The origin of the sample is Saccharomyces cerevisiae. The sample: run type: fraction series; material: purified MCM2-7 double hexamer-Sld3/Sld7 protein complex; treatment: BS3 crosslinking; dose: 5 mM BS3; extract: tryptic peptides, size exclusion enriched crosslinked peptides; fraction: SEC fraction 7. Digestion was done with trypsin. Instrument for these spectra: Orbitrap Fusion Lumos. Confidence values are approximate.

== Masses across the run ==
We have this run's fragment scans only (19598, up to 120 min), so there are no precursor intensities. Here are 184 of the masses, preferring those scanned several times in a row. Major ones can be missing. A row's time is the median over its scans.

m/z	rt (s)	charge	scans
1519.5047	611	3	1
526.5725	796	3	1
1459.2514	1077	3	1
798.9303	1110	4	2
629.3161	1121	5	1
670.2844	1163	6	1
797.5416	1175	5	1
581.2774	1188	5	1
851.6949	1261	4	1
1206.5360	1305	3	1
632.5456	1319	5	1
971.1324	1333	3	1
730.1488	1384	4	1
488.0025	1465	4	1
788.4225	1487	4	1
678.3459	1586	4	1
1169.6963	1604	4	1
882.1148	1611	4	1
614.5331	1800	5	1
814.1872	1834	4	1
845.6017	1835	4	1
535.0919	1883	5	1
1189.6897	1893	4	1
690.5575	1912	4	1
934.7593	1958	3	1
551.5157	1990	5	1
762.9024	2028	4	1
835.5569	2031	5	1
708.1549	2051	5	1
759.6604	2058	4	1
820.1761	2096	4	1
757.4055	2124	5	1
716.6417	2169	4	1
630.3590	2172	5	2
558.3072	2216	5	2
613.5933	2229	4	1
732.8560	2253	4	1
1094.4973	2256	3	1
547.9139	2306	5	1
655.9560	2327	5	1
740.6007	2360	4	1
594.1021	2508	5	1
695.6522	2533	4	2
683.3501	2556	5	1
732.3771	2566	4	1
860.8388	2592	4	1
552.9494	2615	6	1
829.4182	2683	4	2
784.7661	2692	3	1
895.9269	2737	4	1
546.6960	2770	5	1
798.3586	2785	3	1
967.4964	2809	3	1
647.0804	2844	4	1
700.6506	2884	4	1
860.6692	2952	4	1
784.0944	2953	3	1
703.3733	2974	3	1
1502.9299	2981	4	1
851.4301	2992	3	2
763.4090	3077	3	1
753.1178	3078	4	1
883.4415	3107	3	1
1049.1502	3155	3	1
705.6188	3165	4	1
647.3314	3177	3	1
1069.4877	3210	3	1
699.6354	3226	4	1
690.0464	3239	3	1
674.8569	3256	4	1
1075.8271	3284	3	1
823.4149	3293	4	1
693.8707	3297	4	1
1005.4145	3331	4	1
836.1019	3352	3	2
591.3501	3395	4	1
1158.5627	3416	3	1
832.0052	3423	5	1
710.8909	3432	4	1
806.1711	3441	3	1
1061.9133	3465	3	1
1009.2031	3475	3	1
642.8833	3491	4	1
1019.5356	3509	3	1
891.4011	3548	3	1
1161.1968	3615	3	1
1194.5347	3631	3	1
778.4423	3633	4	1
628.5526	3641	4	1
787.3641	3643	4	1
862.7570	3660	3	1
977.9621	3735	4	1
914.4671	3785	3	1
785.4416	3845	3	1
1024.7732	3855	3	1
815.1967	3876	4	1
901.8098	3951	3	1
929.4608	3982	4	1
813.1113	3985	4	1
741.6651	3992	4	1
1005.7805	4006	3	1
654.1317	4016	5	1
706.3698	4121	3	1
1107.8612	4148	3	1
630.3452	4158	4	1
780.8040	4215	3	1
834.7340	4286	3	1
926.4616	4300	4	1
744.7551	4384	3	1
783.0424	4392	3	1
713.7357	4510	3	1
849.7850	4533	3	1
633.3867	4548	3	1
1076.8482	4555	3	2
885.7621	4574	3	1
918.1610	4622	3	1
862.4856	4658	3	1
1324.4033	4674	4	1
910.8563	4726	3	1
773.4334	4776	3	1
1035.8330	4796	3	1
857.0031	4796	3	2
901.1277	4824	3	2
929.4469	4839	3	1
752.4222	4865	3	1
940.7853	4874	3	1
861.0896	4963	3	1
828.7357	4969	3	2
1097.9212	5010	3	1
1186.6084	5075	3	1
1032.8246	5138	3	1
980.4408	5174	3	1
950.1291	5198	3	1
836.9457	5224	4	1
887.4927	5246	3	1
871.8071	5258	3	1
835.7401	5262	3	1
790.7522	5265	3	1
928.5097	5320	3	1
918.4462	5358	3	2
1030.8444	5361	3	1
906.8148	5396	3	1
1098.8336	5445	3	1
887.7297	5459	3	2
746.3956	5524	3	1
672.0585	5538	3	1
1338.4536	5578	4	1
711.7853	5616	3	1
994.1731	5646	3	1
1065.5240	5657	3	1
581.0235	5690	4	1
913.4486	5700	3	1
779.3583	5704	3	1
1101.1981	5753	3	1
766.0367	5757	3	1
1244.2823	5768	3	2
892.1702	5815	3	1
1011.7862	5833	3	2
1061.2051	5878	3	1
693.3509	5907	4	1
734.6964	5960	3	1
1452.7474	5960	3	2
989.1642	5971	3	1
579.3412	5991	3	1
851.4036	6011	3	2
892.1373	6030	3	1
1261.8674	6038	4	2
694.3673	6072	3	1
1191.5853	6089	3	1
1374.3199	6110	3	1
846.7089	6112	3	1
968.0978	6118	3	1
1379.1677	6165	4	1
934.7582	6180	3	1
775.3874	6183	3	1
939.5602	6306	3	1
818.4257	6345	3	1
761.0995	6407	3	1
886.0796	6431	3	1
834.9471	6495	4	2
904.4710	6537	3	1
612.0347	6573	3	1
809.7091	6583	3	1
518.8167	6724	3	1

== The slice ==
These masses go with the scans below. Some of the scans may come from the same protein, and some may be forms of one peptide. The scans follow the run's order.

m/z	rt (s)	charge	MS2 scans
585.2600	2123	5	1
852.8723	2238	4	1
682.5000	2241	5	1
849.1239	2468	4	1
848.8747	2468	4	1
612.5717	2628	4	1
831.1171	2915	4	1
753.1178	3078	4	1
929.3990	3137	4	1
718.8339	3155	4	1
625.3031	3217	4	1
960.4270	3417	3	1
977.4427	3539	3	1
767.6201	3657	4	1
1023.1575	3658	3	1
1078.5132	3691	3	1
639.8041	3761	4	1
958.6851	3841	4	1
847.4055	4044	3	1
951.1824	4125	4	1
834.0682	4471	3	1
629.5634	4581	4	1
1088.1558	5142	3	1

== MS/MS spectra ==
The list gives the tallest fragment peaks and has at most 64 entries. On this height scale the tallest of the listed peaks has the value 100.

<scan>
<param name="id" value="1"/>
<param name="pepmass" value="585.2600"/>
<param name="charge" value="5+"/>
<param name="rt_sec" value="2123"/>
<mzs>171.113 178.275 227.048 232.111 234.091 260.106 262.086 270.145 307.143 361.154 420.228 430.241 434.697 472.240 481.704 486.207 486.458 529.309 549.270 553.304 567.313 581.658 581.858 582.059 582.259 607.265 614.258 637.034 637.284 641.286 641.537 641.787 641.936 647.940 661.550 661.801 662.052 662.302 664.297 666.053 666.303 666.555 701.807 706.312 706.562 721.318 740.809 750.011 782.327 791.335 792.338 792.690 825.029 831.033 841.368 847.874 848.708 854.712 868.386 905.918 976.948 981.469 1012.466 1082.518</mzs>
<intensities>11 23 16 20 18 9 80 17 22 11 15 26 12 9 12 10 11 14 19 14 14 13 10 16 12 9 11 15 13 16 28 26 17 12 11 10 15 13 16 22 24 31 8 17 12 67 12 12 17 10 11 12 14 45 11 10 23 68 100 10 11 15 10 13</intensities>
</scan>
Top candidate: TC(cam)VADESHAGC(cam)EK(cm)SLHTLFGDELC(cam)K 0.60
Source protein: Albumin (ALB, P02769, Bos taurus), a common contaminant, if the peptide is right
Fragment ions: 307.143 y2; 420.228 y3; 549.270 y4; 664.297 y5; 721.318 y6; 868.386 y7; 434.697 y7(2+); 981.469 y8; 1082.518 y9; 792.690 y20(3+); 831.033 y21(3+); 854.712 y22(3+); 262.086 b2; 361.154 b3; 614.258 b16(3+); 647.940 b17(3+); 234.091 a2; 581.658 precursor-18(5+); 581.858 precursor-17(5+); 171.113 int. VA; 232.111 int. C(cam)V-28; 260.106 int. C(cam)V; 582.059 precursor-17(5+) isotope; 582.259 precursor-17(5+) 2nd isotope

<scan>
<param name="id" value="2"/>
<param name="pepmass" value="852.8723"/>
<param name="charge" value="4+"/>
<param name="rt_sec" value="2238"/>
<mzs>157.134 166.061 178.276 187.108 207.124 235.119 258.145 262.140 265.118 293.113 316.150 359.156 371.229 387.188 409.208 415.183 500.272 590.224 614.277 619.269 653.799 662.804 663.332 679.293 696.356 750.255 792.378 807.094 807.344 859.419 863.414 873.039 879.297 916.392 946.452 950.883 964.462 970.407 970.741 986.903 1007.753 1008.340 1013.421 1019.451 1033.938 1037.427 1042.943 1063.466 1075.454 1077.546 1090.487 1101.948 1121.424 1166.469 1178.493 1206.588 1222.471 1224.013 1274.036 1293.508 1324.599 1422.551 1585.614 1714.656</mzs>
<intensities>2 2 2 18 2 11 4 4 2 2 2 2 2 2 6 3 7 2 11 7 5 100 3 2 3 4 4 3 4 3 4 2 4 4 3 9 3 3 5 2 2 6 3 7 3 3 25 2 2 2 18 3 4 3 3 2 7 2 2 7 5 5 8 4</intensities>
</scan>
Top candidate: LAK(cm)EYEATLEEC(cam)C(cam)AKDDPHAC(cam)YSTVFDK 0.70
Source protein: Albumin (ALB, P02769, Bos taurus), a common contaminant, if the peptide is right
Fragment ions: 262.140 y2; 409.208 y3; 696.356 y6; 859.419 y7; 1019.451 y8; 1090.487 y9; 614.277 y10(2+); 1324.599 y11; 662.804 y11(2+); 1037.427 y17(2+); 1101.948 y18(2+); 1166.469 y19(2+); 873.039 y22(3+); 970.407 y24(3+); 1013.421 y25(3+); 1075.454 y26(3+); 371.229 b3; 500.272 b4; 663.332 b5; 792.378 b6; 863.414 b7; 964.462 b8; 1077.546 b9; 1206.588 b10; 1042.943 b17(2+); 653.799 y11-18(2+); 946.452 b8-18; 1033.938 b17-18(2+); 157.134 a2; 207.124 int. PH-28; 235.119 int. PH; 258.145 int. AK(cm); 265.118 int. EY-28; 293.113 int. EY; 316.150 int. K(cm)E; 359.156 int. KDD; 387.188 int. AK(cm)E; 970.741 y24(3+) isotope

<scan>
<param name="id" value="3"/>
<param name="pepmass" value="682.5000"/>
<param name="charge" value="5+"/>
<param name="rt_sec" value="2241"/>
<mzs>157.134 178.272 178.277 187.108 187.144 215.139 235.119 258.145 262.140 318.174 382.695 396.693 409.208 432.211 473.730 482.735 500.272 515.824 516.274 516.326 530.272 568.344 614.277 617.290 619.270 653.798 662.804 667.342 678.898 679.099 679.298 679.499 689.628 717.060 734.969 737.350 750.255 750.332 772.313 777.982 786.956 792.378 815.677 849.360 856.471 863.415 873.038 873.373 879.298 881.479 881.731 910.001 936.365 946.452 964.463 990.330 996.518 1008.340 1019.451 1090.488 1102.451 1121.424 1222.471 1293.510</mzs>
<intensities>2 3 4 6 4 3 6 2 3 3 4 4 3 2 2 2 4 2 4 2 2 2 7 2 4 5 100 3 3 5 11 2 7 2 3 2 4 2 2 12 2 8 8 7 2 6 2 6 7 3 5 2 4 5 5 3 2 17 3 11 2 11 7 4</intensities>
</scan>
Top candidate: LAK(cm)EYEATLEEC(cam)C(cam)AKDDPHAC(cam)YSTVFDK 0.35
Source protein: Albumin (ALB, P02769, Bos taurus), a common contaminant, if the peptide is right
Fragment ions: 262.140 y2; 409.208 y3; 1019.451 y8; 1090.488 y9; 614.277 y10(2+); 662.804 y11(2+); 734.969 y18(3+); 777.982 y19(3+); 815.677 y20(3+); 849.360 y21(3+); 873.038 y22(3+); 500.272 b4; 792.378 b6; 396.693 b6(2+); 863.415 b7; 432.211 b7(2+); 964.463 b8; 482.735 b8(2+); 653.798 y11-18(2+); 946.452 b8-18; 473.730 b8-18(2+); 530.272 b9-18(2+); 157.134 a2; 678.898 precursor-18(5+); 679.099 precursor-17(5+); 187.144 int. TL-28; 215.139 int. TL; 235.119 int. PH; 258.145 int. AK(cm); 679.298 precursor-17(5+) isotope; 679.499 precursor-17(5+) 2nd isotope; 873.373 y22(3+) isotope

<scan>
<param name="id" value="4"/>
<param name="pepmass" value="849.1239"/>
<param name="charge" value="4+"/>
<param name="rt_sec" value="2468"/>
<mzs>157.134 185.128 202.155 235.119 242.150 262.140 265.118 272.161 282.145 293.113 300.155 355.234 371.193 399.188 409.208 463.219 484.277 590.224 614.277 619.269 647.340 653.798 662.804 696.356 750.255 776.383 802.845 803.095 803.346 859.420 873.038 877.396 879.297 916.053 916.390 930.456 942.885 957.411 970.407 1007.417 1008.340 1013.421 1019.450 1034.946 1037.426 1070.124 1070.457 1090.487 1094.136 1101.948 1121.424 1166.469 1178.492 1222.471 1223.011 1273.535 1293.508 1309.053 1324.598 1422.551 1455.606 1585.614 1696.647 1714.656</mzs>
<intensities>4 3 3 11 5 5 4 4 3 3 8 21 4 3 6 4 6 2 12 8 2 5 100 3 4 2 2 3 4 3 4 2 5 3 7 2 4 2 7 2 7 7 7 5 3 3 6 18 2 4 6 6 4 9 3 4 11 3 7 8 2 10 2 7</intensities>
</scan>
Top candidate: LAK(ac)EYEATLEEC(cam)C(cam)AKDDPHAC(cam)YSTVFDK via the M+1 peak 0.98
Source protein: Albumin (ALB, P02769, Bos taurus), a common contaminant
Fragment ions: 262.140 y2; 409.208 y3; 696.356 y6; 859.420 y7; 1019.450 y8; 1090.487 y9; 614.277 y10(2+); 1324.598 y11; 662.804 y11(2+); 877.396 y15(2+); 957.411 y16(2+); 1037.426 y17(2+); 1101.948 y18(2+); 1166.469 y19(2+); 1223.011 y20(2+); 1273.535 y21(2+); 1309.053 y22(2+); 873.038 y22(3+); 916.053 y23(3+); 970.407 y24(3+); 1013.421 y25(3+); 1070.124 y26(3+); 802.845 y26(4+); 185.128 b2; 355.234 b3; 484.277 b4; 647.340 b5; 776.383 b6; 1034.946 b17(2+); 653.798 y11-18(2+); 930.456 b8-18; 157.134 a2; 235.119 int. PH; 242.150 int. AK(ac); 265.118 int. EY-28; 272.161 int. K(ac)E-28; 282.145 int. K(ac)E-18; 293.113 int. EY; 300.155 int. K(ac)E; 371.193 int. AK(ac)E; 463.219 int. K(ac)EY; 803.095 y26(4+) isotope; 803.346 y26(4+) 2nd isotope; 916.390 y23(3+) isotope; 1070.457 y26(3+) isotope

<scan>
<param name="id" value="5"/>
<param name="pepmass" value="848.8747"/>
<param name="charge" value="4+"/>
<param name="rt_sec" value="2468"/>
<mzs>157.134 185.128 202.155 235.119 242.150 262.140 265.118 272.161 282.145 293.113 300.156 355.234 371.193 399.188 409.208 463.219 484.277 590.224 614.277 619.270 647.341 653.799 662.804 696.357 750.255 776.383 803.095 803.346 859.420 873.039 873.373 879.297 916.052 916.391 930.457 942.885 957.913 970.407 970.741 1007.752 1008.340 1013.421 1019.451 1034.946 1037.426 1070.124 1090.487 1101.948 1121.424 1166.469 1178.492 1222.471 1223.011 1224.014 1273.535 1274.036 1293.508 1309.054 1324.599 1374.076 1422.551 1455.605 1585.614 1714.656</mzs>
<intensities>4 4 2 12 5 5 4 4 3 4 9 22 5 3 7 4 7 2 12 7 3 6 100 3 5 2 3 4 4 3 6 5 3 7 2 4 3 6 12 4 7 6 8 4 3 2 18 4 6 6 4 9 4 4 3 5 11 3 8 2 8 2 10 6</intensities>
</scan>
Top candidate: LAK(ac)EYEATLEEC(cam)C(cam)AKDDPHAC(cam)YSTVFDK 0.90
Source protein: Albumin (ALB, P02769, Bos taurus), a common contaminant
Fragment ions: 262.140 y2; 409.208 y3; 696.357 y6; 859.420 y7; 1019.451 y8; 1090.487 y9; 614.277 y10(2+); 1324.599 y11; 662.804 y11(2+); 1037.426 y17(2+); 1101.948 y18(2+); 1166.469 y19(2+); 1223.011 y20(2+); 1273.535 y21(2+); 1309.054 y22(2+); 873.039 y22(3+); 916.052 y23(3+); 970.407 y24(3+); 1013.421 y25(3+); 1070.124 y26(3+); 185.128 b2; 355.234 b3; 484.277 b4; 647.341 b5; 776.383 b6; 1034.946 b17(2+); 653.799 y11-18(2+); 930.457 b8-18; 157.134 a2; 235.119 int. PH; 242.150 int. AK(ac); 265.118 int. EY-28; 272.161 int. K(ac)E-28; 282.145 int. K(ac)E-18; 293.113 int. EY; 300.156 int. K(ac)E; 371.193 int. AK(ac)E; 463.219 int. K(ac)EY; 873.373 y22(3+) isotope; 916.391 y23(3+) isotope; 970.741 y24(3+) isotope; 1274.036 y21(2+) isotope

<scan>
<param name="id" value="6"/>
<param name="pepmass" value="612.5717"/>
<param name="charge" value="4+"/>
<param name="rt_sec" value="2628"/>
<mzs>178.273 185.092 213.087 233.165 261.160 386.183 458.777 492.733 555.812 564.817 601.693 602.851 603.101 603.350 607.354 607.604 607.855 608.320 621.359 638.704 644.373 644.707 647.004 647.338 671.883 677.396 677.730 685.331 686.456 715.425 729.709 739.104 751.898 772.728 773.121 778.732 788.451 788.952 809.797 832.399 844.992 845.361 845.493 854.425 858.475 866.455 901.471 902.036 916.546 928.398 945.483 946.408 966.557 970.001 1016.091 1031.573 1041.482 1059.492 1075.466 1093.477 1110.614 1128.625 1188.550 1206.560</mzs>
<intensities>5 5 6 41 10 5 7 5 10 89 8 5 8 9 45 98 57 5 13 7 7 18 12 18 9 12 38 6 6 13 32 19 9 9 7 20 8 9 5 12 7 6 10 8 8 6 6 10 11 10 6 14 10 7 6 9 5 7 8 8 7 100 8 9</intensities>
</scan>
Top candidate: LFTFHADIC(cam)TLPDTEK(ac)QIKK 0.50; LFTFHADIC(cam)TLPDTEKQIK(ac)K 0.40
Localization is not certain.
Source protein: Albumin (ALB, P02769, Bos taurus), a common contaminant
Fragment ions (best match): 686.456 y5; 916.546 y7; 458.777 y7(2+); 1031.573 y8; 1128.625 y9; 564.817 y9(2+); 621.359 y10(2+); 671.883 y11(2+); 751.898 y12(2+); 901.471 y15(2+); 970.001 y16(2+); 647.004 y16(3+); 729.709 y18(3+); 778.732 y19(3+); 261.160 b2; 832.399 b7; 945.483 b8; 1206.560 b10; 1110.614 y9-18; 555.812 y9-18(2+); 1188.550 b10-18; 233.165 a2; 608.320 precursor-17(4+); 185.092 int. PD-28; 213.087 int. PD; 386.183 int. TFH; 647.338 y16(3+) isotope

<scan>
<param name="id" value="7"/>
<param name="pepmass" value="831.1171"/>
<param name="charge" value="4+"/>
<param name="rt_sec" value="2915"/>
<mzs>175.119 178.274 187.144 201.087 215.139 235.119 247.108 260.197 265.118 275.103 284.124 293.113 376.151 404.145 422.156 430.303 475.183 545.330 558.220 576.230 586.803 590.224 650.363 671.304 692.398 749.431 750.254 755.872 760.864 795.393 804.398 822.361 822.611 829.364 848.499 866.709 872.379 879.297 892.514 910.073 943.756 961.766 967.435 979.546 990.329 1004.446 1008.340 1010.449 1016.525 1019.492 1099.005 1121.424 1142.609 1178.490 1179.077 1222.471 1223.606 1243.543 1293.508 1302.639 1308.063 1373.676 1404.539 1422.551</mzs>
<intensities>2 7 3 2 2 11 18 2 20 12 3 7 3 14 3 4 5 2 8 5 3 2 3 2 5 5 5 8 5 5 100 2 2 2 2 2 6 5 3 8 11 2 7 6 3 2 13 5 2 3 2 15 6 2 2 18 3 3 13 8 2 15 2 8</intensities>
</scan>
Top candidate: EYEATLEEC(cam)C(cam)AKDDPHAC(cam)YSTVFDK(ac)LK 0.90
Source protein: Albumin (ALB, P02769, Bos taurus), a common contaminant
Fragment ions: 260.197 y2; 430.303 y3; 545.330 y4; 692.398 y5; 892.514 y7; 979.546 y8; 1142.609 y9; 1302.639 y10; 1373.676 y11; 755.872 y12(2+); 804.398 y13(2+); 1099.005 y18(2+); 1243.543 y20(2+); 829.364 y20(3+); 1308.063 y21(2+); 872.379 y21(3+); 910.073 y22(3+); 943.756 y23(3+); 967.435 y24(3+); 1010.449 y25(3+); 293.113 b2; 422.156 b3; 795.393 y13-18(2+); 275.103 b2-18; 404.145 b3-18; 475.183 b4-18; 576.230 b5-18; 265.118 a2; 187.144 int. TL-28; 201.087 int. EA; 215.139 int. TL; 235.119 int. PH

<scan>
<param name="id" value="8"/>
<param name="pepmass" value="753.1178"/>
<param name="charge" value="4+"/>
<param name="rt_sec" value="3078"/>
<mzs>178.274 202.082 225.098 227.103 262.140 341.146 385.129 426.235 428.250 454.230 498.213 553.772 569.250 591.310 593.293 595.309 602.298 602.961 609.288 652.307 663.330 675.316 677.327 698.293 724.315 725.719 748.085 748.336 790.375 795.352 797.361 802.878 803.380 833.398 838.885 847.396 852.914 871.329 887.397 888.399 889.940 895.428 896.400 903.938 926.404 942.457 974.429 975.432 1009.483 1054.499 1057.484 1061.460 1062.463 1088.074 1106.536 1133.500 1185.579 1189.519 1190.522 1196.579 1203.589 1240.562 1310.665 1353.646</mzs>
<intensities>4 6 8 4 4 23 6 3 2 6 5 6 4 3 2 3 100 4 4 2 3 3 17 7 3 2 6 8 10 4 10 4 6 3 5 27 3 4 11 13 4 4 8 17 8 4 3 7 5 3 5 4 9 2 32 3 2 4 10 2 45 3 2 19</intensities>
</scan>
Top candidate: SHC(cam)IAEVEKDAIPENLPPLTADFAEDK 0.99
Source protein: Albumin (ALB, P02769, Bos taurus), a common contaminant
Fragment ions: 262.140 y2; 609.288 y5; 724.315 y6; 795.352 y7; 896.400 y8; 1009.483 y9; 1106.536 y10; 553.772 y10(2+); 1203.589 y11; 602.298 y11(2+); 225.098 b2; 385.129 b3; 498.213 b4; 569.250 b5; 698.293 b6; 797.361 b7; 926.404 b8; 1054.499 b9; 1240.562 b11; 1353.646 b12; 677.327 b12(2+); 790.375 b14(2+); 847.396 b15(2+); 903.938 b16(2+); 602.961 b16(3+); 1185.579 y11-18; 593.293 y11-18(2+); 838.885 b15-17(2+); 895.428 b16-17(2+); 227.103 int. PE; 341.146 int. PEN; 428.250 int. KDAI; 454.230 int. IPEN; 595.309 int. PPLTAD

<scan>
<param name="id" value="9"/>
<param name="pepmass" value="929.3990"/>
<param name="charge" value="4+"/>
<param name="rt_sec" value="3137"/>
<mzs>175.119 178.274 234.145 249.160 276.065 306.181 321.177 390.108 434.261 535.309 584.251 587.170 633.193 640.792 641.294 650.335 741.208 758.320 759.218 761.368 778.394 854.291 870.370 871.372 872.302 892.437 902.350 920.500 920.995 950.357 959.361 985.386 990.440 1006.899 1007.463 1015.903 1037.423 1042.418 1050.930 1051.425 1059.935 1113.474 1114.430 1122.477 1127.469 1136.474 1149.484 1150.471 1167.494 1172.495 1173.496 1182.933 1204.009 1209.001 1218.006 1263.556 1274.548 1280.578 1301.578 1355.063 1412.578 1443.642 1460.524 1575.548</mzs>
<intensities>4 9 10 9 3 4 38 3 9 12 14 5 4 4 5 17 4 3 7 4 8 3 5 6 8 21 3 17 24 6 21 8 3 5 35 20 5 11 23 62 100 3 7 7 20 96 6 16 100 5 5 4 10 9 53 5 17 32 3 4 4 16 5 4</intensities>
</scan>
Top candidate: EC(cam)C(cam)HGDLLEC(cam)ADDRADLAK(ac)YIC(cam)DNQDTISSK 0.90
Source protein: Albumin (ALB, P02769, Bos taurus), a common contaminant
Fragment ions: 234.145 y2; 321.177 y3; 434.261 y4; 535.309 y5; 650.335 y6; 778.394 y7; 892.437 y8; 1007.463 y9; 1167.494 y10; 584.251 y10(2+); 1280.578 y11; 640.792 y11(2+); 1443.642 y12; 587.170 b4; 759.218 b6; 872.302 b7; 985.386 b8; 1114.430 b9; 1460.524 b12; 1575.548 b13; 959.361 b16(2+); 1015.903 b17(2+); 1051.425 b18(2+); 1136.474 b19(2+); 1218.006 b20(2+); 1274.548 b21(2+); 761.368 y7-17; 990.440 y9-17; 1149.484 y10-18; 1150.471 y10-17; 1263.556 y11-17; 741.208 b6-18; 854.291 b7-18; 950.357 b16-18(2+); 1006.899 b17-18(2+); 1042.418 b18-18(2+); 1127.469 b19-18(2+); 1209.001 b20-18(2+); 276.065 int. C(cam)D; 390.108 int. C(cam)DN; 641.294 y11(2+) isotope

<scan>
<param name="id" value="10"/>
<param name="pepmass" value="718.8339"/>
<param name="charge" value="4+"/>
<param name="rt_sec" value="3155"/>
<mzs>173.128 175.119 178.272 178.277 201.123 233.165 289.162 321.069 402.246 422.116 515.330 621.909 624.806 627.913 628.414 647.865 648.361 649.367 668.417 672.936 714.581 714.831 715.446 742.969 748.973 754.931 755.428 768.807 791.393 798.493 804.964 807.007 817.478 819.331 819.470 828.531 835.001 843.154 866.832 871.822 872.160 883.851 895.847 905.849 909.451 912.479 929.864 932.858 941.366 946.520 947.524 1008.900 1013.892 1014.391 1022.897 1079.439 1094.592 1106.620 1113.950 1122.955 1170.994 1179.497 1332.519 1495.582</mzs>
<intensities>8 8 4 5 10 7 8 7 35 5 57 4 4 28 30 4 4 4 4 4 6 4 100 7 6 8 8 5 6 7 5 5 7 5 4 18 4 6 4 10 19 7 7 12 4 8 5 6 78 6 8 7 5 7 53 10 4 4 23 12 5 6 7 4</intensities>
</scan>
Top candidate: C(cam)C(cam)TKPESERMPC(cam)TEDYLSLILNR 0.99
Source protein: Albumin (ALB, P02769, Bos taurus), a common contaminant
Fragment ions: 175.119 y1; 289.162 y2; 402.246 y3; 515.330 y4; 628.414 y5; 715.446 y6; 828.531 y7; 1106.620 y9; 321.069 b2; 422.116 b3; 768.807 b12(2+); 819.331 b13(2+); 883.851 b14(2+); 941.366 b15(2+); 627.913 b15(3+); 1022.897 b16(2+); 1079.439 b17(2+); 1122.955 b18(2+); 748.973 b18(3+); 1179.497 b19(2+); 932.858 b15-17(2+); 1013.892 b16-18(2+); 1014.391 b16-17(2+); 1113.950 b18-18(2+); 1170.994 b19-17(2+); 714.581 precursor-17(4+); 173.128 int. LS-28; 201.123 int. LS; 714.831 precursor-17(4+) isotope

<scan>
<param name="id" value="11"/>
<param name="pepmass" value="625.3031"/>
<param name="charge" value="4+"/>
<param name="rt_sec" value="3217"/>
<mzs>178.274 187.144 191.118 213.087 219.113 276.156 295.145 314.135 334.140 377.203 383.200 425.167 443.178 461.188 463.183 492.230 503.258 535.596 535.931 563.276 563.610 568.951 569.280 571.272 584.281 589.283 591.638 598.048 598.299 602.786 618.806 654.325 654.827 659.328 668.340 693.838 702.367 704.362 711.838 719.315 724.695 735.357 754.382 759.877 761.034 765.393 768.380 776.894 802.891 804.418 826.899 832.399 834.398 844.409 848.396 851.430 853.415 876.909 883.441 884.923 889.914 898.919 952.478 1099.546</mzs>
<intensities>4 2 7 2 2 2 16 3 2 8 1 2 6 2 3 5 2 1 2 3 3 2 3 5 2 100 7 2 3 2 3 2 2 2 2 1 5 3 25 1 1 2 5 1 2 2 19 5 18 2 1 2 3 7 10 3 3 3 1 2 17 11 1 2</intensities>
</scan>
Top candidate: AFDEKLFTFHADIC(cam)TLPDTEK 0.99
Source protein: Albumin (ALB, P02769, Bos taurus), a common contaminant
Fragment ions: 276.156 y2; 377.203 y3; 492.230 y4; 589.283 y5; 295.145 y5(2+); 702.367 y6; 219.113 b2; 334.140 b3; 463.183 b4; 704.362 b6; 851.430 b7; 952.478 b8; 1099.546 b9; 618.806 b10(2+); 654.325 b11(2+); 711.838 b12(2+); 768.380 b13(2+); 848.396 b14(2+); 898.919 b15(2+); 571.272 y5-18; 834.398 b7-17; 889.914 b15-18(2+); 191.118 a2; 213.087 int. PD; 314.135 int. PDT; 443.178 int. PDTE; 654.827 b11(2+) isotope

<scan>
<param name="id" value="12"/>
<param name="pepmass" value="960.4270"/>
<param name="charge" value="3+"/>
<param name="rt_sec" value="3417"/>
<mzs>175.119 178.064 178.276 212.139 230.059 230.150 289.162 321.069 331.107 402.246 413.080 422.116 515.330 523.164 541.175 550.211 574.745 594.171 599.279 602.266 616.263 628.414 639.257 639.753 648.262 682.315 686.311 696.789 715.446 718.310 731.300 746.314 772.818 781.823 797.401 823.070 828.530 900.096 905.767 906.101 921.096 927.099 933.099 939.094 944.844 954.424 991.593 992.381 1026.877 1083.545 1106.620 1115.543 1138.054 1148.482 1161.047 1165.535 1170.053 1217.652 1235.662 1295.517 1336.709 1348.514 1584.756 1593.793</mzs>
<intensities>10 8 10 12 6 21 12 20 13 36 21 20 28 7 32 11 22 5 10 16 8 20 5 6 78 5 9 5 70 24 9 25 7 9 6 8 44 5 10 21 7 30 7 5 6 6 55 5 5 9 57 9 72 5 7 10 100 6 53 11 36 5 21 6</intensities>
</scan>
Against scan 10, this peptide measures about 6.95 Da heavier. Recurring here: that scan's y1, y2, y3, y4, y5, y6, y7 and y9. Moved by the same mass, divided by the ion's charge: scan 10's b15(2+) to 944.844.
Top candidate: C(cam)C(cam)TKPESERM(ox)PC(triox)TEDYLSLILNR 0.90
Source protein: Albumin (ALB, P02769, Bos taurus), a common contaminant
Fragment ions: 175.119 y1; 289.162 y2; 402.246 y3; 515.330 y4; 628.414 y5; 715.446 y6; 828.530 y7; 991.593 y8; 1106.620 y9; 1235.662 y10; 1336.709 y11; 1584.756 y13; 1165.535 y19(2+); 321.069 b2; 422.116 b3; 550.211 b4; 992.381 b8; 1148.482 b9; 574.745 b9(2+); 1295.517 b10; 648.262 b10(2+); 696.789 b11(2+); 944.844 b15(2+); 1217.652 y10-18; 639.257 b10-18(2+); 639.753 b10-17(2+); 939.094 precursor-64(3+); 954.424 precursor-18(3+); 212.139 int. TK-18; 230.150 int. TK; 594.171 int. PC(triox)TED; 599.279 int. PESER; 746.314 int. PESERM(ox)

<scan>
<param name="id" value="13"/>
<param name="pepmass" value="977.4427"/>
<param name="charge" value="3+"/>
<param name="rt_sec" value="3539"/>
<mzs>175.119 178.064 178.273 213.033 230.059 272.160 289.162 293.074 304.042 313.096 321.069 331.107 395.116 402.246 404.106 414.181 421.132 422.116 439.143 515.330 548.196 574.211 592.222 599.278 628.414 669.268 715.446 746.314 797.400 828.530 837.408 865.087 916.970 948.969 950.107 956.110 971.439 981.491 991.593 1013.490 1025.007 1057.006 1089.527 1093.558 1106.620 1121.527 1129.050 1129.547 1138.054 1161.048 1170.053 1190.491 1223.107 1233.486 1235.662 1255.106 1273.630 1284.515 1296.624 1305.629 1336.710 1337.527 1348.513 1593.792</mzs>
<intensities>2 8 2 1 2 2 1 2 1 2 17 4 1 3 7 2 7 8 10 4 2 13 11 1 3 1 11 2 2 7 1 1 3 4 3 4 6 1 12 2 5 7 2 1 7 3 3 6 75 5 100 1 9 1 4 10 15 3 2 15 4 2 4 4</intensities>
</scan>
Relative to scan 12, this peptide measures about 51.05 Da heavier. Recurring here: that scan's y4, y5, y6, y7, y8, y9, y10 and y11.
Top candidate: C(cam)C(cam)TK(ac)PESERM(ox)PC(cam)TEDYLSLILNR 0.90
Source protein: Albumin (ALB, P02769, Bos taurus), a common contaminant
Fragment ions: 175.119 y1; 289.162 y2; 402.246 y3; 515.330 y4; 628.414 y5; 715.446 y6; 828.530 y7; 991.593 y8; 1106.620 y9; 1235.662 y10; 1336.710 y11; 1593.792 y13; 797.400 y13(2+); 948.969 y15(2+); 1013.490 y16(2+); 1057.006 y17(2+); 1121.527 y18(2+); 1170.053 y19(2+); 1255.106 y20(2+); 1305.629 y21(2+); 321.069 b2; 422.116 b3; 592.222 b4; 1190.491 b9; 1337.527 b10; 669.268 b10(2+); 916.970 y15-64(2+); 981.491 y16-64(2+); 1025.007 y17-64(2+); 1089.527 y18-64(2+); 1138.054 y19-64(2+); 1161.048 y19-18(2+); 1223.107 y20-64(2+); 1273.630 y21-64(2+); 1296.624 y21-18(2+); 404.106 b3-18; 574.211 b4-18; 293.074 a2; 956.110 precursor-64(3+); 971.439 precursor-18(3+); 272.160 int. TK(ac); 599.278 int. PESER; 746.314 int. PESERM(ox)

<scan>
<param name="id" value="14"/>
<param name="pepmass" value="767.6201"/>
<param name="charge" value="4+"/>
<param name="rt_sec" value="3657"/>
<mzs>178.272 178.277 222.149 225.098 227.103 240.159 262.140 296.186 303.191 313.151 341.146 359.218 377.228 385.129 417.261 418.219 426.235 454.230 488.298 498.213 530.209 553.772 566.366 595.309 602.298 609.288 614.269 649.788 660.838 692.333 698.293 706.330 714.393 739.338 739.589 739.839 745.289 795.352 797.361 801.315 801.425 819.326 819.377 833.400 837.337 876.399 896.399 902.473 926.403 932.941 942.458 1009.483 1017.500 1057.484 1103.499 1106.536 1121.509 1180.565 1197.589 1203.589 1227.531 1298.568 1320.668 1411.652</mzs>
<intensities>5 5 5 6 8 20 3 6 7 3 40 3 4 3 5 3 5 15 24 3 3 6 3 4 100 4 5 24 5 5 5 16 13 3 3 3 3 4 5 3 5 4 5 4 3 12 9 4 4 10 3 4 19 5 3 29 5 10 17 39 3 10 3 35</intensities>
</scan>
Against scan 8, this peptide measures about 58.01 Da heavier. Recurring here: scan 8's y5, y7, y8, y9, y10, y10(2+), y11 and y11(2+). Shifted by that mass, divided by the ion's charge: scan 8's b11 to 1298.568, b12 to 1411.652, b12(2+) to 706.330, b14(2+) to 819.377, b15(2+) to 876.399.
Top candidate: SHC(cam)IAEVEK(cm)DAIPENLPPLTADFAEDK 0.75
Source protein: Albumin (ALB, P02769, Bos taurus), a common contaminant, if the peptide is right
Fragment ions: 262.140 y2; 609.288 y5; 795.352 y7; 896.399 y8; 1009.483 y9; 1106.536 y10; 553.772 y10(2+); 1203.589 y11; 602.298 y11(2+); 225.098 b2; 385.129 b3; 498.213 b4; 698.293 b6; 797.361 b7; 926.403 b8; 1227.531 b10; 614.269 b10(2+); 1298.568 b11; 649.788 b11(2+); 1411.652 b12; 706.330 b12(2+); 819.377 b14(2+); 876.399 b15(2+); 932.941 b16(2+); 227.103 int. PE; 341.146 int. PEN; 454.230 int. IPEN; 595.309 int. PPLTAD

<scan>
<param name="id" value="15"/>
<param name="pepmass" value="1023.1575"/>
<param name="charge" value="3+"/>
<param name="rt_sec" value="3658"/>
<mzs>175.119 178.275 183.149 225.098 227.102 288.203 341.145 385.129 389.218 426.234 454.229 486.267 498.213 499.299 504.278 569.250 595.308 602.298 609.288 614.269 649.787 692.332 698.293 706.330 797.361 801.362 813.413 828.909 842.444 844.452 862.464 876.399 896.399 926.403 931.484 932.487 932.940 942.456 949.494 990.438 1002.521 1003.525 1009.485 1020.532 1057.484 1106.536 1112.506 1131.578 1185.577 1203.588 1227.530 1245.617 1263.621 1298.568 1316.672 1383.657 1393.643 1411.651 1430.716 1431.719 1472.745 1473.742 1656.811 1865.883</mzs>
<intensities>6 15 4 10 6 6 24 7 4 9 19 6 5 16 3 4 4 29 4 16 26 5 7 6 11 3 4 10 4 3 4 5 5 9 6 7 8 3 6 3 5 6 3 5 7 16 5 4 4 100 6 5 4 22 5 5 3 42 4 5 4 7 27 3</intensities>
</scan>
Compared with scan 8, this peptide measures about 58.01 Da heavier. Recurring here: that scan's b7, b8, y5, y8, y9, y10, y11 and y11(2+). Shifted by that mass, divided by the ion's charge: that scan's b9 to 1112.506, b11 to 1298.568, b12 to 1411.651, b12(2+) to 706.330, b15(2+) to 876.399.
Top candidate: SHC(cam)IAEVEK(cm)DAIPENLPPLTADFAEDK 0.75
Source protein: Albumin (ALB, P02769, Bos taurus), a common contaminant, if the peptide is right
Fragment ions: 609.288 y5; 896.399 y8; 1009.485 y9; 1106.536 y10; 1203.588 y11; 602.298 y11(2+); 1316.672 y12; 1430.716 y13; 1656.811 y15; 828.909 y15(2+); 225.098 b2; 385.129 b3; 498.213 b4; 569.250 b5; 698.293 b6; 797.361 b7; 926.403 b8; 1112.506 b9; 1227.530 b10; 614.269 b10(2+); 1298.568 b11; 649.787 b11(2+); 1411.651 b12; 706.330 b12(2+); 876.399 b15(2+); 932.940 b16(2+); 1393.643 b12-18; 1383.657 a12; 227.102 int. PE; 341.145 int. PEN; 454.229 int. IPEN; 595.308 int. PPLTAD; 1431.719 y13 isotope

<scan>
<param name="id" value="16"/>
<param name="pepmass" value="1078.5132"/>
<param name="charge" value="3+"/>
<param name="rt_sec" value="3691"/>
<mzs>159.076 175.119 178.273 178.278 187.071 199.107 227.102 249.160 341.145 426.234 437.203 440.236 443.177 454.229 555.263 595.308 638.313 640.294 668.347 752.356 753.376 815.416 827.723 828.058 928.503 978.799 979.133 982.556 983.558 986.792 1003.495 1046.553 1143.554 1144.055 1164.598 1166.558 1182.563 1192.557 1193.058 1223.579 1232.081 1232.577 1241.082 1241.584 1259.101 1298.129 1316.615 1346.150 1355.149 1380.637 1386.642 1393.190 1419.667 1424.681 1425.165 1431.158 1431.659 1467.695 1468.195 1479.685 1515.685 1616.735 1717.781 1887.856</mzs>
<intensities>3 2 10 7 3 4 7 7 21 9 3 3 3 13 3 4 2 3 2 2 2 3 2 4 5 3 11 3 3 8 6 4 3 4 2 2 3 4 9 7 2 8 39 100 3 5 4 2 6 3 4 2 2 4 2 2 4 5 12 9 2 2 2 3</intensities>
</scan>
Top candidate: DAIPENLPPLTADFAEDK(ac)DVC(cam)KNYQEAK 0.25; DAIPENLPPLTADFAEDKDVC(cam)K(ac)NYQEAK 0.15
Localization is not certain.
Source protein: Albumin (ALB, P02769, Bos taurus), a common contaminant, if the peptide is right
Fragment ions (best match): 638.313 y5; 752.356 y6; 1424.681 y11; 1192.557 y20(2+); 1241.082 y21(2+); 1467.695 y25(2+); 978.799 y25(3+); 187.071 b2; 640.294 b6; 753.376 b7; 1241.584 b22(2+); 1232.081 y21-18(2+); 1232.577 b22-18(2+); 159.076 a2; 199.107 int. PE-28; 227.102 int. PE; 341.145 int. PEN; 454.229 int. IPEN; 595.308 int. PPLTAD; 1193.058 y20(2+) isotope; 1468.195 y25(2+) isotope

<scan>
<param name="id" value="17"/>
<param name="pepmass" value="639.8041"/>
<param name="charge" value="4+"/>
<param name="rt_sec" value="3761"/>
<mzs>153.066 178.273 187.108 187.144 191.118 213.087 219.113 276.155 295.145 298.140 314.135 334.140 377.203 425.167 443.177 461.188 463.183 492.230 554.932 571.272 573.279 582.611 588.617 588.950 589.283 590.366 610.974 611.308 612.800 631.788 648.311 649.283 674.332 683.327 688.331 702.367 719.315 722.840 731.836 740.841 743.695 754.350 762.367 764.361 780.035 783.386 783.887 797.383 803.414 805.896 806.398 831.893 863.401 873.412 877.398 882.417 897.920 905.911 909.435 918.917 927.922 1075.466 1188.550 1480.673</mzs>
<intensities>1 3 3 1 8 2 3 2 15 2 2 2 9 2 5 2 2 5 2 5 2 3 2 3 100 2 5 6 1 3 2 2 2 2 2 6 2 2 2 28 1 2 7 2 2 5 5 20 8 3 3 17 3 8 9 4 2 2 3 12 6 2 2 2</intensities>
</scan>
Compared with scan 11, this peptide measures about 58.00 Da heavier. Recurring here: scan 11's b3, b4, y2, y3, y4, y5, y5(2+) and y6. Moved by the same mass, divided by the ion's charge: that scan's b6 to 762.367, b7 to 909.435, b11(2+) to 683.327, b12(2+) to 740.841, b13(2+) to 797.383.
Top candidate: AFDEK(cm)LFTFHADIC(cam)TLPDTEK 0.75
Source protein: Albumin (ALB, P02769, Bos taurus), a common contaminant, if the peptide is right
Fragment ions: 276.155 y2; 377.203 y3; 492.230 y4; 589.283 y5; 295.145 y5(2+); 702.367 y6; 803.414 y7; 897.920 y15(2+); 780.035 y19(3+); 219.113 b2; 334.140 b3; 463.183 b4; 649.283 b5; 762.367 b6; 909.435 b7; 683.327 b11(2+); 1480.673 b12; 740.841 b12(2+); 797.383 b13(2+); 877.398 b14(2+); 927.922 b15(2+); 571.272 y5-18; 731.836 b12-18(2+); 918.917 b15-18(2+); 191.118 a2; 213.087 int. PD; 314.135 int. PDT; 443.177 int. PDTE

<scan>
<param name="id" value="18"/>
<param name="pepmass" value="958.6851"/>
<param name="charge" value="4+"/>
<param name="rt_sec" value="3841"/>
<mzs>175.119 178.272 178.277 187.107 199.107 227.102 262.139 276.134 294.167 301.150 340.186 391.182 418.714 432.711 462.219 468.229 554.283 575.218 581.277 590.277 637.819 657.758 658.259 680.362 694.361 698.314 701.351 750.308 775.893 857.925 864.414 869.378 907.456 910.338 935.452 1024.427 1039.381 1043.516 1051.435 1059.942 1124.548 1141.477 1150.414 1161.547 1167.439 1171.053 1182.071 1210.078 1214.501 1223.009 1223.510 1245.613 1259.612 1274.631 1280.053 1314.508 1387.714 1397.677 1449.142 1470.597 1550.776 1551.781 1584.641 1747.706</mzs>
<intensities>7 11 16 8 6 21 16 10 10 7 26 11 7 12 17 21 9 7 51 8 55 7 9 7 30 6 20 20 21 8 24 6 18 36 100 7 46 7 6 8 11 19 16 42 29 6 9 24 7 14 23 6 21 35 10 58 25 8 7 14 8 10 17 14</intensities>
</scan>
Top candidate: RHPYFYAPELLYYANK(cm)YNGVFQEC(cam)C(cam)QAEDK 0.70
Source protein: Albumin (ALB, P02769, Bos taurus), a common contaminant, if the peptide is right
Fragment ions: 262.139 y2; 391.182 y3; 462.219 y4; 590.277 y5; 750.308 y6; 910.338 y7; 1039.381 y8; 1167.439 y9; 1314.508 y10; 657.758 y10(2+); 1470.597 y12; 1584.641 y13; 1747.706 y14; 1024.427 y16(2+); 1059.942 y17(2+); 1141.477 y18(2+); 1223.009 y19(2+); 1449.142 y23(2+); 294.167 b2; 554.283 b4; 701.351 b5; 864.414 b6; 432.711 b6(2+); 935.452 b7; 468.229 b7(2+); 1161.547 b9; 581.277 b9(2+); 1274.631 b10; 637.819 b10(2+); 1387.714 b11; 694.361 b11(2+); 1550.776 b12; 775.893 b12(2+); 1124.548 b17(2+); 1210.078 b19(2+); 1259.612 b20(2+); 1150.414 y9-17; 575.218 y9-18(2+); 1051.435 y17-17(2+); 1214.501 y19-17(2+); 187.107 b3-18(2+); 907.456 a7; 199.107 int. PE-28; 227.102 int. PE; 276.134 int. FQ; 301.150 int. NK(cm); 340.186 int. PEL; 658.259 y10(2+) isotope; 1223.510 y19(2+) isotope; 1551.781 b12 isotope

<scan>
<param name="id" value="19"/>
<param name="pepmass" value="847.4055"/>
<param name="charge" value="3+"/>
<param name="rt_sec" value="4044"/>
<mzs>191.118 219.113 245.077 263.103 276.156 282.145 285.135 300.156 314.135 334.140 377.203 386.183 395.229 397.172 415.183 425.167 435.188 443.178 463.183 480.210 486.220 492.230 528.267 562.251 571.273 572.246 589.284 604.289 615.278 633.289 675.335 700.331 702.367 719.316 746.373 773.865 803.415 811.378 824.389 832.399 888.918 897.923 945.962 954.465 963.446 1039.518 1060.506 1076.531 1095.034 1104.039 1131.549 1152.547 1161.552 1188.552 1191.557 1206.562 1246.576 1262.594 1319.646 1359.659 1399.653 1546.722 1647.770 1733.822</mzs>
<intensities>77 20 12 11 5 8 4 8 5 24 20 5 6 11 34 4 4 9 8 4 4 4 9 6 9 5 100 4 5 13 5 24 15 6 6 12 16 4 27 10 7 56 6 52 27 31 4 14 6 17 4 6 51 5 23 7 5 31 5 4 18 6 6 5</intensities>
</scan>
Compared with scan 11, this peptide measures about 42.01 Da heavier. The peaks in common include scan 11's b2, b3, b4, y2, y3, y4, y5 and y6. Shifted by that mass, divided by the ion's charge: scan 11's b6 to 746.373, b11(2+) to 675.335.
Top candidate: AFDEK(ac)LFTFHADIC(cam)TLPDTEK 0.90
Source protein: Albumin (ALB, P02769, Bos taurus), a common contaminant
Fragment ions: 276.156 y2; 377.203 y3; 492.230 y4; 589.284 y5; 702.367 y6; 803.415 y7; 963.446 y8; 1076.531 y9; 1191.557 y10; 1262.594 y11; 1399.653 y12; 700.331 y12(2+); 1546.722 y13; 773.865 y13(2+); 1647.770 y14; 824.389 y14(2+); 897.923 y15(2+); 954.465 y16(2+); 1039.518 y17(2+); 1104.039 y18(2+); 1161.552 y19(2+); 219.113 b2; 334.140 b3; 463.183 b4; 633.289 b5; 746.373 b6; 675.335 b11(2+); 888.918 y15-18(2+); 1095.034 y18-18(2+); 1152.547 y19-18(2+); 615.278 b5-18; 1188.552 b20-18(2+); 191.118 a2; 435.188 a4; 245.077 int. DE; 263.103 int. FD; 282.145 int. EK(ac)-18; 285.135 int. FH; 300.156 int. EK(ac); 314.135 int. PDT; 386.183 int. TFH; 397.172 int. DEK(ac)-18; 415.183 int. DEK(ac); 443.178 int. PDTE; 528.267 int. DEK(ac)L; 562.251 int. FDEK(ac)

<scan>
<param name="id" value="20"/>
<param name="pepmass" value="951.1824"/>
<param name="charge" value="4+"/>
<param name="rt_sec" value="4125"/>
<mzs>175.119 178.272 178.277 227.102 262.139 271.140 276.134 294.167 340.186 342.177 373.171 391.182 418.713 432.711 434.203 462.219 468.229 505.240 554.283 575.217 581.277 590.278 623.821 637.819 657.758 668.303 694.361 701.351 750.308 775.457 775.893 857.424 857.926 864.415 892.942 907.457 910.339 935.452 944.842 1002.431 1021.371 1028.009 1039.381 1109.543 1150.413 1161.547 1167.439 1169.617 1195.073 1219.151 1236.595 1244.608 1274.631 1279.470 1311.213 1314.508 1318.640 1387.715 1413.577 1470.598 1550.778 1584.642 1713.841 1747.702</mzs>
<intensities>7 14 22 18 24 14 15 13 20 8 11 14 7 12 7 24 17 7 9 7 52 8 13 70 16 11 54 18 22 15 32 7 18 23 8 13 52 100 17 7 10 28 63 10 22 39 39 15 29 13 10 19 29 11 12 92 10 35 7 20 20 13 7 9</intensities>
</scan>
Top candidate: RHPYFYAPELLYYANK(fo)YNGVFQEC(cam)C(cam)QAEDK 0.90
Source protein: Albumin (ALB, P02769, Bos taurus), a common contaminant
Fragment ions: 262.139 y2; 391.182 y3; 462.219 y4; 590.278 y5; 750.308 y6; 910.339 y7; 1039.381 y8; 1167.439 y9; 1314.508 y10; 657.758 y10(2+); 1413.577 y11; 1470.598 y12; 1584.642 y13; 1747.702 y14; 294.167 b2; 554.283 b4; 701.351 b5; 864.415 b6; 432.711 b6(2+); 935.452 b7; 468.229 b7(2+); 1161.547 b9; 581.277 b9(2+); 1274.631 b10; 637.819 b10(2+); 1387.715 b11; 694.361 b11(2+); 1550.778 b12; 775.893 b12(2+); 1713.841 b13; 857.424 b13(2+); 892.942 b14(2+); 1028.009 b16(2+); 1109.543 b17(2+); 1195.073 b19(2+); 1244.608 b20(2+); 373.171 y3-18; 1021.371 y8-18; 1150.413 y9-17; 575.217 y9-18(2+); 342.177 b5-18(2+); 907.457 a7; 227.102 int. PE; 271.140 int. NK(fo); 276.134 int. FQ; 340.186 int. PEL; 434.203 int. NK(fo)Y; 505.240 int. YANK(fo)

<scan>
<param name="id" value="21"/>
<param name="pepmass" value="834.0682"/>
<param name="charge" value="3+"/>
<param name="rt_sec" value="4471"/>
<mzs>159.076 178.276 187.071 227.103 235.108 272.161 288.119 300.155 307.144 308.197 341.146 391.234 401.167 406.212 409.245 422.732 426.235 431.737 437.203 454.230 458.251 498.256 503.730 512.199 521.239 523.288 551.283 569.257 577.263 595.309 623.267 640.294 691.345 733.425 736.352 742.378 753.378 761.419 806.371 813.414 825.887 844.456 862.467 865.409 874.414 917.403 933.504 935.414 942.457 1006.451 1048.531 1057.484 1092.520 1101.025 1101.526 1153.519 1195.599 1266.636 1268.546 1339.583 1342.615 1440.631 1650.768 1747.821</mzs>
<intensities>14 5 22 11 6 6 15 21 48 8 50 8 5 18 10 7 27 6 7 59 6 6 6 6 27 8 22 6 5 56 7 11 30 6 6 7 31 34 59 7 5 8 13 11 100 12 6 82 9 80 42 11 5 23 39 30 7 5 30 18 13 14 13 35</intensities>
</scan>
Top candidate: DAIPENLPPLTADFAEDK(ac)DVC(cam)K 0.90
Source protein: Albumin (ALB, P02769, Bos taurus), a common contaminant
Fragment ions: 307.144 y2; 406.212 y3; 521.239 y4; 691.345 y5; 806.371 y6; 935.414 y7; 1006.451 y8; 503.730 y8(2+); 1153.519 y9; 577.263 y9(2+); 1268.546 y10; 1339.583 y11; 1440.631 y12; 1650.768 y14; 825.887 y14(2+); 1747.821 y15; 874.414 y15(2+); 1101.025 y19(2+); 187.071 b2; 300.155 b3; 640.294 b6; 753.378 b7; 917.403 y7-18; 865.409 y15-18(2+); 1092.520 y19-17(2+); 623.267 b6-17; 736.352 b7-17; 159.076 a2; 272.161 a3; 227.103 int. PE; 288.119 int. TAD; 308.197 int. LPP; 341.146 int. PEN; 401.167 int. DK(ac)D; 409.245 int. PPLT; 454.230 int. IPEN; 498.256 int. PLTAD; 551.283 int. PENLP; 595.309 int. PPLTAD; 1101.526 y19(2+) isotope

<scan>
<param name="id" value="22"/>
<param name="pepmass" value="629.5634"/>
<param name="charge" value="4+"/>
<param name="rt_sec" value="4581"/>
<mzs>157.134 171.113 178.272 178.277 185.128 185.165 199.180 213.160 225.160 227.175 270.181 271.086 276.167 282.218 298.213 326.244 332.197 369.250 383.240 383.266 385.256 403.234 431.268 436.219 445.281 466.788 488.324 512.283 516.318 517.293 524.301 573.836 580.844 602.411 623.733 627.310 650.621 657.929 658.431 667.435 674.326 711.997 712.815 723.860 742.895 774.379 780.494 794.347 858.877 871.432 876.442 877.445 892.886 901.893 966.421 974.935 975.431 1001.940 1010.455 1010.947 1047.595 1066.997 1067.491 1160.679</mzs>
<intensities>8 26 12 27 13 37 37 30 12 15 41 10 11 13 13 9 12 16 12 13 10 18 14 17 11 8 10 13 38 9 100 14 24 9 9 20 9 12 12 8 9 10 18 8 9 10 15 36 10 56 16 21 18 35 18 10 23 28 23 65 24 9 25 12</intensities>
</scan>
Top candidate: LVLIAFSQY(ph)LQQC(cam)PFDEHVK 0.50; LVLIAFS(ph)QYLQQC(cam)PFDEHVK 0.25
Localization is not certain.
Source protein: Albumin (ALB, P02769, Bos taurus), a common contaminant, if the peptide is right
Fragment ions (best match): 383.240 y3; 512.283 y4; 627.310 y5; 774.379 y6; 871.432 y7; 436.219 y7(2+); 213.160 b2; 326.244 b3; 185.165 a2

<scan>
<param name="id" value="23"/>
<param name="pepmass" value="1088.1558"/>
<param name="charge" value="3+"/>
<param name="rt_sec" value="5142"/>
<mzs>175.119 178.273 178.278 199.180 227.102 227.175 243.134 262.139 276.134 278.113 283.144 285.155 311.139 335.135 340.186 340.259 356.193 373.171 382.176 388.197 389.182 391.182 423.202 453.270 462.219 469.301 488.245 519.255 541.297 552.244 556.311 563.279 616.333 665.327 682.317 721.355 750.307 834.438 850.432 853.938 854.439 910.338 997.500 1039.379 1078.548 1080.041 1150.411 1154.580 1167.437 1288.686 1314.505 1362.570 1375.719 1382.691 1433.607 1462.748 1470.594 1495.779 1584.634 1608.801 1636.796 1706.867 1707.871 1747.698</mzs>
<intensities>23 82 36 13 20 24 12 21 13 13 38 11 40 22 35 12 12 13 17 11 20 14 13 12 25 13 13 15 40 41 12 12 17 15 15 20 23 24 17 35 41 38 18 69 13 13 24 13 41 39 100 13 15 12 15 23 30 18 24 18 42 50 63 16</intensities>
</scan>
Against scan 20, this peptide measures about 539.25 Da lighter. The peaks in common include scan 20's y6, y7, y8, y9, y10, y12, y13 and y14.
Top candidate: FYAPELLYYANK(ac)YNGVFQEC(cam)C(cam)QAEDK 0.99
Source protein: Albumin (ALB, P02769, Bos taurus), a common contaminant
Fragment ions: 262.139 y2; 391.182 y3; 462.219 y4; 750.307 y6; 910.338 y7; 1039.379 y8; 1167.437 y9; 1314.505 y10; 1470.594 y12; 1584.634 y13; 1747.698 y14; 311.139 b2; 382.176 b3; 721.355 b6; 834.438 b7; 997.500 b8; 373.171 y3-18; 1150.411 y9-17; 283.144 a2; 335.135 int. YNG; 340.186 int. PEL; 356.193 int. ANK(ac); 453.270 int. PELL; 519.255 int. YANK(ac); 616.333 int. PELLY

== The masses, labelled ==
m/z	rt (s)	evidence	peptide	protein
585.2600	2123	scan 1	TC(cam)VADESHAGC(cam)EK(cm)SLHTLFGDELC(cam)K (uncertain)	ALB of Bos taurus, a contaminant, if the peptide is right
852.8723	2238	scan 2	LAK(cm)EYEATLEEC(cam)C(cam)AKDDPHAC(cam)YSTVFDK (uncertain)	ALB of Bos taurus, a contaminant, if the peptide is right
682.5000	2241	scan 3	LAK(cm)EYEATLEEC(cam)C(cam)AKDDPHAC(cam)YSTVFDK (only a guess)	ALB of Bos taurus, a contaminant, if the peptide is right
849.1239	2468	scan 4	LAK(ac)EYEATLEEC(cam)C(cam)AKDDPHAC(cam)YSTVFDK via the M+1 peak	ALB of Bos taurus, a contaminant
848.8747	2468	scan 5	LAK(ac)EYEATLEEC(cam)C(cam)AKDDPHAC(cam)YSTVFDK	ALB of Bos taurus, a contaminant
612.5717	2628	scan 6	LFTFHADIC(cam)TLPDTEK(ac)QIKK (site uncertain)	ALB of Bos taurus, a contaminant
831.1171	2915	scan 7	EYEATLEEC(cam)C(cam)AKDDPHAC(cam)YSTVFDK(ac)LK	ALB of Bos taurus, a contaminant
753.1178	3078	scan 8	SHC(cam)IAEVEKDAIPENLPPLTADFAEDK	ALB of Bos taurus, a contaminant
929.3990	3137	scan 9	EC(cam)C(cam)HGDLLEC(cam)ADDRADLAK(ac)YIC(cam)DNQDTISSK	ALB of Bos taurus, a contaminant
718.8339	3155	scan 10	C(cam)C(cam)TKPESERMPC(cam)TEDYLSLILNR	ALB of Bos taurus, a contaminant
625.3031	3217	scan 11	AFDEKLFTFHADIC(cam)TLPDTEK	ALB of Bos taurus, a contaminant
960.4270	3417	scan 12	C(cam)C(cam)TKPESERM(ox)PC(triox)TEDYLSLILNR	ALB of Bos taurus, a contaminant
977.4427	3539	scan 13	C(cam)C(cam)TK(ac)PESERM(ox)PC(cam)TEDYLSLILNR	ALB of Bos taurus, a contaminant
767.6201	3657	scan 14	SHC(cam)IAEVEK(cm)DAIPENLPPLTADFAEDK (uncertain)	ALB of Bos taurus, a contaminant, if the peptide is right
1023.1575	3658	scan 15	SHC(cam)IAEVEK(cm)DAIPENLPPLTADFAEDK (uncertain)	ALB of Bos taurus, a contaminant, if the peptide is right
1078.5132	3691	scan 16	DAIPENLPPLTADFAEDK(ac)DVC(cam)KNYQEAK (only a guess)	ALB of Bos taurus, a contaminant, if the peptide is right
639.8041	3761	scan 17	AFDEK(cm)LFTFHADIC(cam)TLPDTEK (uncertain)	ALB of Bos taurus, a contaminant, if the peptide is right
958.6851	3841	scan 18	RHPYFYAPELLYYANK(cm)YNGVFQEC(cam)C(cam)QAEDK (uncertain)	ALB of Bos taurus, a contaminant, if the peptide is right
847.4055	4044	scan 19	AFDEK(ac)LFTFHADIC(cam)TLPDTEK	ALB of Bos taurus, a contaminant
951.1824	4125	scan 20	RHPYFYAPELLYYANK(fo)YNGVFQEC(cam)C(cam)QAEDK	ALB of Bos taurus, a contaminant
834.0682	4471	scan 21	DAIPENLPPLTADFAEDK(ac)DVC(cam)K	ALB of Bos taurus, a contaminant
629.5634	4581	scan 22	LVLIAFSQY(ph)LQQC(cam)PFDEHVK (uncertain)	ALB of Bos taurus, a contaminant, if the peptide is right
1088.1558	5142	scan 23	FYAPELLYYANK(ac)YNGVFQEC(cam)C(cam)QAEDK	ALB of Bos taurus, a contaminant

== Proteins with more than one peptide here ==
- Scans 4, 5, 6, 7, 8, 9, 10, 11, 12, 13, 19, 20, 21 and 23: 10 peptides of Albumin (ALB, P02769, Bos taurus), a common contaminant. These scans cover residues 168-197, 267-297, 310-340, 372-401, 460-482 and 524-548 of its 607 residues. Scans 1, 2, 3, 14, 15, 16, 17, 18 and 22 may belong here too.